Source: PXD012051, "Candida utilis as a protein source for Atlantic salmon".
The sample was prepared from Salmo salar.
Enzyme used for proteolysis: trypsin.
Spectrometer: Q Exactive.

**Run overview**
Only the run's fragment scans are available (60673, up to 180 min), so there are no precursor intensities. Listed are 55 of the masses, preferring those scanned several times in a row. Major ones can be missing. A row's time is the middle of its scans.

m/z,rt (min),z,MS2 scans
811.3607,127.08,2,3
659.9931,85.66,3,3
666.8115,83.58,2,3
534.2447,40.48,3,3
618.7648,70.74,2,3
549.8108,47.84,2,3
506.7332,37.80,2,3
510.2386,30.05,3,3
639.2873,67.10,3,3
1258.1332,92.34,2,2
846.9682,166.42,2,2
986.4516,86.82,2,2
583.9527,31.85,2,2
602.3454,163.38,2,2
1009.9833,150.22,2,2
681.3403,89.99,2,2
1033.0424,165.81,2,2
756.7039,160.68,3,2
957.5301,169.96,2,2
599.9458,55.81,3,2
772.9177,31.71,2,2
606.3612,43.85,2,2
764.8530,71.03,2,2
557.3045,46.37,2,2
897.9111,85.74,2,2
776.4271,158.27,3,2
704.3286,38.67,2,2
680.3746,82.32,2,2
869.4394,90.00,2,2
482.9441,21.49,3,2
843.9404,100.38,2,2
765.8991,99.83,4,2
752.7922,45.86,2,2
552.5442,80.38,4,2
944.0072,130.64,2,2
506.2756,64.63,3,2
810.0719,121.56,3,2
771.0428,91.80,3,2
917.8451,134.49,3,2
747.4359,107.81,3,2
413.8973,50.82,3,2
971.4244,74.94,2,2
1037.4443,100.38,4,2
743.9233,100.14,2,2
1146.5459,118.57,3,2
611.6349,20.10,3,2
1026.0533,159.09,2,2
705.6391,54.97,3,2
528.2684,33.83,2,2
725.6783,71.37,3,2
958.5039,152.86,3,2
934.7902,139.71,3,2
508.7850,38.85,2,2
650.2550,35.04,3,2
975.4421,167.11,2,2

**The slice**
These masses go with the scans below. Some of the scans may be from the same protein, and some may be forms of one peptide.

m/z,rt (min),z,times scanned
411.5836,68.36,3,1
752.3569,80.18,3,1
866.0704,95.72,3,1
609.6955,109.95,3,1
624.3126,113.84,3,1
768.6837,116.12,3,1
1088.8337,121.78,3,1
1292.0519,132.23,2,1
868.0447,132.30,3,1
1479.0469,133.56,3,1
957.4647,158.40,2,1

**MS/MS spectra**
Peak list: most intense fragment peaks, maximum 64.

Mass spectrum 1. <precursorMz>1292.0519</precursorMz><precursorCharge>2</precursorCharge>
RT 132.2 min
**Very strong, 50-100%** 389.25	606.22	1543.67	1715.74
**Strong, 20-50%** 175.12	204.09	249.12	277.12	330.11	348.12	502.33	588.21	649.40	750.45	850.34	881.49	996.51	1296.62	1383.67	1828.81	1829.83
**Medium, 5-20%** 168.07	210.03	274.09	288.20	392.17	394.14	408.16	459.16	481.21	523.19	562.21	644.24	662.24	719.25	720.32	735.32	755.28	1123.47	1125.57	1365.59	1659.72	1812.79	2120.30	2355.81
Assigned peaks: {"175.12": "y1+ +R", "288.20": "y2+ +L", "389.25": "y3+ +T", "502.33": "y4+ +L", "649.40": "y5+ +F", "750.45": "y6+ +T", "881.49": "y7+ +M", "996.51": "y8+ +D", "1125.57": "y9+ +E", "1296.62": "y11+ +GN", "1383.67": "y12+ +S", "1543.67": "y13+ +C[Carbamidomethyl]", "1715.74": "y15+ +GD", "1828.81": "y16+ +L", "277.12": "b2+ +EF", "408.16": "b3+ +M", "523.19": "b4+ +D", "755.28": "b6+ +TM", "606.22": "b5-H2O+", "850.34": "b7-H2O+", "249.12": "a2+", "330.11": "internal MDT-H2O", "348.12": "internal MDT", "394.14": "internal FMD", "1829.83": "y16+ 13C"}
Best candidate: EFMDTMLGDC[Carbamidomethyl]SGNEDMTFLTLR
Confidence: 99%
From: Apolipoprotein B-100 (apoba, A0A1S3SQ44)

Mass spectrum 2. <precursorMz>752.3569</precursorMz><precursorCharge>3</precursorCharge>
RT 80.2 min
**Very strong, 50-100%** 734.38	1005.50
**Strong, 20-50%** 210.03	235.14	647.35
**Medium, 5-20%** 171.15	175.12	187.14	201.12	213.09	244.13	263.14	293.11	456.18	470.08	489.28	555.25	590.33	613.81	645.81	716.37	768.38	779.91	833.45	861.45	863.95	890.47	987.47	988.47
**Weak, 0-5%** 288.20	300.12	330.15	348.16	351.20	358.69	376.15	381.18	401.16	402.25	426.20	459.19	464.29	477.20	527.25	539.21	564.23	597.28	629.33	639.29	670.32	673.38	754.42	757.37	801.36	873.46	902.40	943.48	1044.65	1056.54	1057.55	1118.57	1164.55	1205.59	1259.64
Assigned peaks: {"175.12": "y1+ +R", "288.20": "y2+ +L", "402.25": "y3+ +N", "489.28": "y4+ +S", "590.33": "y5+ +T", "647.35": "y6+ +G", "734.38": "y7+ +S", "833.45": "y8+ +V", "890.47": "y9+ +G", "1005.50": "y10+ +N[Deamidated]", "1118.57": "y11+ +I", "1205.59": "y12+ +S", "263.14": "b2+ +YV", "426.20": "b3+ +Y", "555.25": "b4+ +E", "629.33": "y6-H2O+", "716.37": "y7-H2O+", "358.69": "y7-H2O++", "873.46": "y9-NH3+", "987.47": "y10-H2O+", "988.47": "y10-NH3+", "801.36": "b6-H2O+", "902.40": "b7-H2O+", "235.14": "a2+", "527.25": "a4+", "201.12": "internal SI", "244.13": "internal GVS", "293.11": "internal YE", "456.18": "internal YEY"}
Best candidate: YVYEYTTESIN[Deamidated]GVSGTSNLR via the M+1 peak
Confidence: 90%
From: Apolipoprotein B-100 (apoba, A0A1S3SQ44)

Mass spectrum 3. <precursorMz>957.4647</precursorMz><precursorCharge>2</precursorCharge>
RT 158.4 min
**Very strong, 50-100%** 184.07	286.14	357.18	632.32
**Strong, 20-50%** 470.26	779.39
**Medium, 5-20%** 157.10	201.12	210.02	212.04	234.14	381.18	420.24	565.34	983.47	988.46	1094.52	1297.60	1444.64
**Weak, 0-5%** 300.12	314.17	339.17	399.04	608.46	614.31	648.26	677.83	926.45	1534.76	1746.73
Assigned peaks: {"234.14": "y2+ +SK", "420.24": "y4+ +SV", "632.32": "y6+ +PD", "779.39": "y7+ +F", "926.45": "y8+ +F", "983.47": "y9+ +G", "1297.60": "y12+ +GEQ", "157.10": "b1+ +[Carbamyl]-L", "286.14": "b2+ +E", "357.18": "b3+ +A", "470.26": "b4+ +L", "988.46": "b9+", "614.31": "y6-H2O+", "1094.52": "y10-NH3+", "339.17": "b3-H2O+", "300.12": "internal PDS", "314.17": "internal EAL"}
Best candidate: [Carbamyl]-LEALFGEQGFFPDSVSK
Confidence: 90%
From: Apolipoprotein B-100 (apoba, A0A1S3SQ44)

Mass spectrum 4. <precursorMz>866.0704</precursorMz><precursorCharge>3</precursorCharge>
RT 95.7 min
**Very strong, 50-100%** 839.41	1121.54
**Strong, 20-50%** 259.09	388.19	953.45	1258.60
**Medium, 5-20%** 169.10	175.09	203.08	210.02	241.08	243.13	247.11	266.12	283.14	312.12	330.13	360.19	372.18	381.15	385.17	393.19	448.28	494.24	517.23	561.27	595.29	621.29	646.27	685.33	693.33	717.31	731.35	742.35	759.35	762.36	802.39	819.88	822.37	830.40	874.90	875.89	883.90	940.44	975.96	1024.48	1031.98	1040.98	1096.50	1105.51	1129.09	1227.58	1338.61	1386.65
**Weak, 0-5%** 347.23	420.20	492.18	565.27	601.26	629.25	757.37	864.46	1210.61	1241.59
Assigned peaks: {"393.19": "y3+ +MSR", "494.24": "y4+ +T", "595.29": "y5+ +T", "742.35": "y6+ +F", "839.41": "y7+ +P", "420.20": "y7++", "953.45": "y8+ +N", "1024.48": "y9+ +A", "1121.54": "y10+ +P", "561.27": "y10++", "1258.60": "y11+ +H", "1386.65": "y12+ +Q", "762.36": "y13++ +H", "819.88": "y14++ +D", "883.90": "y15++ +Q", "940.44": "y16++ +L", "975.96": "y17++ +A", "388.19": "b3+ +[Gln->pyro-Glu]-QYI", "517.23": "b4+ +E", "646.27": "b5+ +E", "717.31": "b6+ +A", "830.40": "b7+ +L", "822.37": "b14++", "621.29": "y11-NH3++", "685.33": "y12-NH3++", "874.90": "y15-H2O++", "1031.98": "y18-NH3++", "1096.50": "y19-NH3++", "629.25": "b5-NH3+", "247.11": "a2+", "360.19": "a3+", "169.10": "internal PA", "241.08": "internal EE-H2O", "243.13": "internal IE", "259.09": "internal EE", "266.12": "internal HQ", "283.14": "internal PAN", "312.12": "internal EEA-H2O", "330.13": "internal EEA", "372.18": "internal IEE", "381.15": "internal QDH"}
Best candidate: [Gln->pyro-Glu]-QYIEEALQDHQHPANPFTTMSR
Confidence: 99%
From: Apolipoprotein B-100 (apoba, A0A1S3SQ44)

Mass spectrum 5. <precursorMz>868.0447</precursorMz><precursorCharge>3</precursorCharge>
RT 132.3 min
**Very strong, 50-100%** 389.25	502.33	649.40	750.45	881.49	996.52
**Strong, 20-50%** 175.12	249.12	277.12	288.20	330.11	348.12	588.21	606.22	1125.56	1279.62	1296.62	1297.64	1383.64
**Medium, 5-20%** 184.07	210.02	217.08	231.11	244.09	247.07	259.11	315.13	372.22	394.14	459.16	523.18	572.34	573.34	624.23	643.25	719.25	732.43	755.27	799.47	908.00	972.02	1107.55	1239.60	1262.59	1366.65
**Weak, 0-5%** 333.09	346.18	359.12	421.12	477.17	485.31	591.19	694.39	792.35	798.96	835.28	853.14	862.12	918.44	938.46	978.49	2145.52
Assigned peaks: {"175.12": "y1+ +R", "288.20": "y2+ +L", "389.25": "y3+ +T", "502.33": "y4+ +L", "649.40": "y5+ +F", "750.45": "y6+ +T", "881.49": "y7+ +M", "996.52": "y8+ +D", "1125.56": "y9+ +E", "1239.60": "y10+ +N", "1296.62": "y11+ +G", "277.12": "b2+ +EF", "523.18": "b4+ +MD", "624.23": "b5+ +T", "372.22": "y3-NH3+", "485.31": "y4-NH3+", "732.43": "y6-H2O+", "1107.55": "y9-H2O+", "259.11": "b2-H2O+", "606.22": "b5-H2O+", "249.12": "a2+", "217.08": "internal DT", "244.09": "internal NE", "247.07": "internal MD", "330.11": "internal MDT-H2O", "333.09": "internal GDC[Carbamidomethyl]", "348.12": "internal MDT", "359.12": "internal NED", "394.14": "internal FMD"}
Best candidate: EFMDTM[Oxidation]LGDC[Carbamidomethyl]SGNEDMTFLTLR via the M+3 peak
Confidence: 90%
From: Apolipoprotein B-100 (apoba, A0A1S3SQ44)

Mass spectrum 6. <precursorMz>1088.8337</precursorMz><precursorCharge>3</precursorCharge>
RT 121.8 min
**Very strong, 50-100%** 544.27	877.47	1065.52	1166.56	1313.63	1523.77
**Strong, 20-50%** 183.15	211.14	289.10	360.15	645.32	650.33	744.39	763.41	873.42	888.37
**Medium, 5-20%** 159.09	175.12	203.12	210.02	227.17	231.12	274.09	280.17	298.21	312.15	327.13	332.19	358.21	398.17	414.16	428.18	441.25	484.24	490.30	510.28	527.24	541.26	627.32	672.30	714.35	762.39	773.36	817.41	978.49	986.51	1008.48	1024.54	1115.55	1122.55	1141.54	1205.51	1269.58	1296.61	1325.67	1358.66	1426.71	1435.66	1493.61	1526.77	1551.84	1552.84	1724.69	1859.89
Assigned peaks: {"175.12": "y1+ +R", "490.30": "y4+ +TTL", "650.33": "y5+ +C[Carbamidomethyl]", "763.41": "y6+ +I", "877.47": "y7+ +N", "1008.48": "y8+ +M", "1065.52": "y9+ +G", "1166.56": "y10+ +T", "1313.63": "y11+ +F", "1426.71": "y12+ +L", "1523.77": "y13+ +P", "762.39": "y13++", "231.12": "b2+ +MV", "714.35": "b7+", "1296.61": "y11-NH3+", "817.41": "y14-H2O++", "510.28": "b5-H2O+", "203.12": "a2+", "183.15": "internal PL-CO", "211.14": "internal PL", "289.10": "internal C[Carbamidomethyl]Q", "358.21": "internal PLF", "484.24": "internal PSIGE", "541.26": "internal PSIGEG"}
Best candidate: MVPSIGEGM[Oxidation]TDSTEC[Carbamidomethyl]QPLFTGMNIC[Carbamidomethyl]TTLR via the M+2 peak
Confidence: 90%
From: Apolipoprotein B-100 (apoba, A0A1S3SQ44)

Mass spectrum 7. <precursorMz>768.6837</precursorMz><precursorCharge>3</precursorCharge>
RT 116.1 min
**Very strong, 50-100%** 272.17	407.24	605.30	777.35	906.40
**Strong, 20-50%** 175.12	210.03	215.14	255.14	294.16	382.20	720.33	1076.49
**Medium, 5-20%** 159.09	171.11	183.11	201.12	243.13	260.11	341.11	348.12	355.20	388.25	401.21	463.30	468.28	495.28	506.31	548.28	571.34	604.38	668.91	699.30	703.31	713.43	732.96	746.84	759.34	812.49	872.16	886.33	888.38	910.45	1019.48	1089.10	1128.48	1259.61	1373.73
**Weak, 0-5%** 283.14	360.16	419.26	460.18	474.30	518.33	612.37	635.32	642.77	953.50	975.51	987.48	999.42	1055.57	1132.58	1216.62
Assigned peaks: {"175.12": "y1+ +R", "272.17": "y2+ +P", "401.21": "y3+ +E", "548.28": "y4+ +F", "605.30": "y5+ +G", "720.33": "y6+ +N[Deamidated]", "777.35": "y7+ +G", "906.40": "y8+ +E", "1019.48": "y9+ +I", "1076.49": "y10+ +G", "886.33": "b8+", "999.42": "b9+ +L", "255.14": "y2-NH3+", "703.31": "y6-NH3+", "759.34": "y7-H2O+", "888.38": "y8-H2O+", "171.11": "internal GI", "215.14": "internal LE-CO", "243.13": "internal LE"}
Best candidate: AFGYNSDMLEVGIEGN[Deamidated]GFEPR via the M+1 peak
Confidence: 90%
From: Apolipoprotein B-100 (apoba, A0A1S3SQ44)

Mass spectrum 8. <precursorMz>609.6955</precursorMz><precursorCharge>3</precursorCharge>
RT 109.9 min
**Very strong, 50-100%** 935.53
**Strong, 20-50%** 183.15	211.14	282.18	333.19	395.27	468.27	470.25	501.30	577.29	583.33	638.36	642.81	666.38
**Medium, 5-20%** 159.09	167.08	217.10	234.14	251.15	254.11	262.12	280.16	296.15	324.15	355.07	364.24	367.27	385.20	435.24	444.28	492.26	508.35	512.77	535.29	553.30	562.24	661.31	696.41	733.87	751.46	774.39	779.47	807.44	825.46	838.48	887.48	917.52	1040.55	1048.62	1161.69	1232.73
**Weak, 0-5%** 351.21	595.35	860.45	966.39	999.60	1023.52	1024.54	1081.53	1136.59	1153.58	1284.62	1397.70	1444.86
Assigned peaks: {"234.14": "y2+ +SK", "444.28": "y4+ +PL", "501.30": "y5+ +G", "638.36": "y6+ +H", "838.48": "y8+ +SL", "935.53": "y9+ +P", "468.27": "y9++", "1048.62": "y10+ +L", "1161.69": "y11+ +L", "1232.73": "y12+ +A", "211.14": "b2+ +LP", "385.20": "b4+ +SS", "595.35": "b6+ +PL", "666.38": "b7+ +A", "779.47": "b8+ +L", "917.52": "y9-H2O+", "280.16": "b3-H2O+", "183.15": "a2+", "251.15": "internal LH", "282.18": "internal PLA", "395.27": "internal PLAL", "435.24": "internal PSLH", "492.26": "internal PSLHG", "508.35": "internal PLALL", "553.30": "internal PSSPLA"}
Best candidate: LPSSPLALLPSLHGPLSK
Confidence: 99%
From: Apolipoprotein B-100 (apoba, A0A1S3SQ44)
Probable second peptide in the scan: FNYHVLLHEMISQEIIHWK, charge 4, m/z 610.07; its peaks: b2+ 262.12, y2+ 333.19, y3+ 470.25, b4+ 562.24, y4+ 583.33, b5+ 661.31, y5+ 696.41, b6+ 774.39, y6+ 825.46, b7+ 887.48, b8+ 1024.54, y8+ 1040.55, b9+ 1153.58, b10+ 1284.62, b11+ 1397.70

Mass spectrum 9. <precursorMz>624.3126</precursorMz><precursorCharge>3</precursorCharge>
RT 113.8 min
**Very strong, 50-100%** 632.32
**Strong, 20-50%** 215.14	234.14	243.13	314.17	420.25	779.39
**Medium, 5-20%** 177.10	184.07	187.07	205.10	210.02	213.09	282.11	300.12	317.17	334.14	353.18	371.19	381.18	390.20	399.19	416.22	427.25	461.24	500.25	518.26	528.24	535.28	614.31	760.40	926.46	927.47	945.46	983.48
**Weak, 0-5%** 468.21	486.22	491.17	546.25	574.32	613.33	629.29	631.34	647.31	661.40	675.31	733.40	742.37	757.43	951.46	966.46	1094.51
Against scan 3, this peptide measures about 43.00 Da lighter. Recurring here: that scan's y2+, y4+, y6+, y7+, y8+ and y9+. Shifted by that mass: scan 3's b2+ to 243.13, b3+ to 314.17, b4+ to 427.25, b9+ to 945.46.
Assigned peaks: {"234.14": "y2+ +SK", "420.25": "y4+ +SV", "535.28": "y5+ +D", "632.32": "y6+ +P", "779.39": "y7+ +F", "390.20": "y7++", "926.46": "y8+ +F", "983.48": "y9+ +G", "243.13": "b2+ +LE", "314.17": "b3+ +A", "427.25": "b4+ +L", "574.32": "b5+ +F", "631.34": "b6+ +G", "945.46": "b9+ +EQG", "614.31": "y6-H2O+", "966.46": "y9-NH3+", "1094.51": "y10-NH3+", "613.33": "b6-H2O+", "742.37": "b7-H2O+", "215.14": "a2+", "177.10": "internal FG-CO", "187.07": "internal GE", "205.10": "internal FG", "213.09": "internal PD", "282.11": "internal PDS-H2O", "300.12": "internal PDS", "334.14": "internal FGE", "486.22": "internal PDSVS"}
Best candidate: LEALFGEQGFFPDSVSK
Confidence: 99%
From: Apolipoprotein B-100 (apoba, A0A1S3SQ44)

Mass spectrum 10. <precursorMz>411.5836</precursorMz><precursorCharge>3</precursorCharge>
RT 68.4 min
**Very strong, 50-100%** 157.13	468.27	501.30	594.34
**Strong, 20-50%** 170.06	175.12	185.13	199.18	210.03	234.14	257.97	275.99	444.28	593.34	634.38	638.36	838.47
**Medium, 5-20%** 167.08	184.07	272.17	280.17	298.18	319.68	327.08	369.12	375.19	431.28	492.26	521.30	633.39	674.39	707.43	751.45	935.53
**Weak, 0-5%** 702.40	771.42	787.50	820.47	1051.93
Compared with scan 8, the neutral mass is about 594.34 Da lighter. Recurring here: scan 8's y2+, y4+, y5+, y6+, y8+, y9+ and y9++. Moved by the same mass: scan 8's b8+ to 185.13 (b2+ here).
Assigned peaks: {"234.14": "y2+ +SK", "444.28": "y4+ +PL", "501.30": "y5+ +G", "638.36": "y6+ +H", "319.68": "y6++", "751.45": "y7+ +L", "838.47": "y8+ +S", "935.53": "y9+ +P", "468.27": "y9++", "185.13": "b2+ +AL", "820.47": "y8-H2O+", "157.13": "a2+", "280.17": "internal LPS-H2O", "298.18": "internal LPS", "492.26": "internal PSLHG"}
Best candidate: ALLPSLHGPLSK
Confidence: 99%
From: Apolipoprotein B-100 (apoba, A0A1S3SQ44)

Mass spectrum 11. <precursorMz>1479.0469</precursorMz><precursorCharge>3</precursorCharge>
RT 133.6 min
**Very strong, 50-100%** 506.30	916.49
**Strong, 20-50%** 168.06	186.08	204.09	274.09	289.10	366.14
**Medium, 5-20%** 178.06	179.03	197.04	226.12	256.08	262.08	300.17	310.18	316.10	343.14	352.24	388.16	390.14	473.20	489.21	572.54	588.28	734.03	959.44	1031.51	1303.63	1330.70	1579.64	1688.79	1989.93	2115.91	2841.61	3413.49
Assigned peaks: {"310.18": "y2+ +YK", "506.30": "y4+ +PV", "916.49": "y8+", "1031.51": "y9+ +D", "1330.70": "y12+ +SVI", "489.21": "b4+", "588.28": "b5+ +V", "959.44": "b8+ +ELE", "343.14": "b3-H2O+", "388.16": "internal C[Carbamidomethyl]QV", "390.14": "internal TC[Carbamidomethyl]Q"}
Best candidate: VTC[Carbamidomethyl]QVELEVPQEC[Carbamidomethyl]SFVLHTADC[Carbamidomethyl]ALSEVSVIDPQGQPVYK via the M+3 peak
Confidence: 60%
From: Apolipoprotein B-100 (apoba, A0A1S3SQ44), if the peptide is right

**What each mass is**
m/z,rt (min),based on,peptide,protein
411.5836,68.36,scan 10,ALLPSLHGPLSK,apoba
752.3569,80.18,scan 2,YVYEYTTESIN[Deamidated]GVSGTSNLR via the M+1 peak,apoba
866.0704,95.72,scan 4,[Gln->pyro-Glu]-QYIEEALQDHQHPANPFTTMSR,apoba
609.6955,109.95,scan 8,LPSSPLALLPSLHGPLSK,apoba
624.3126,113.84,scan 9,LEALFGEQGFFPDSVSK,apoba
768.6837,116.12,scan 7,AFGYNSDMLEVGIEGN[Deamidated]GFEPR via the M+1 peak,apoba
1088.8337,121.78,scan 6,MVPSIGEGM[Oxidation]TDSTEC[Carbamidomethyl]QPLFTGMNIC[Carbamidomethyl]TTLR via the M+2 peak,apoba
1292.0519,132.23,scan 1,EFMDTMLGDC[Carbamidomethyl]SGNEDMTFLTLR,apoba
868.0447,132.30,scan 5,EFMDTM[Oxidation]LGDC[Carbamidomethyl]SGNEDMTFLTLR via the M+3 peak,apoba
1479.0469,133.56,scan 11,VTC[Carbamidomethyl]QVELEVPQEC[Carbamidomethyl]SFVLHTADC[Carbamidomethyl]ALSEVSVIDPQGQPVYK via the M+3 peak (uncertain),"apoba, if the peptide is right"
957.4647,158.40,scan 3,[Carbamyl]-LEALFGEQGFFPDSVSK,apoba

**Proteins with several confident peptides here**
- Scans 1, 2, 3, 4, 5, 6, 7, 8, 9 and 10: 8 peptides of Apolipoprotein B-100 (apoba, A0A1S3SQ44). These scans cover residues 44-63, 208-225, 454-475, 600-621, 656-693 and 931-959 of its 4369 residues. Scan 11 may belong here too.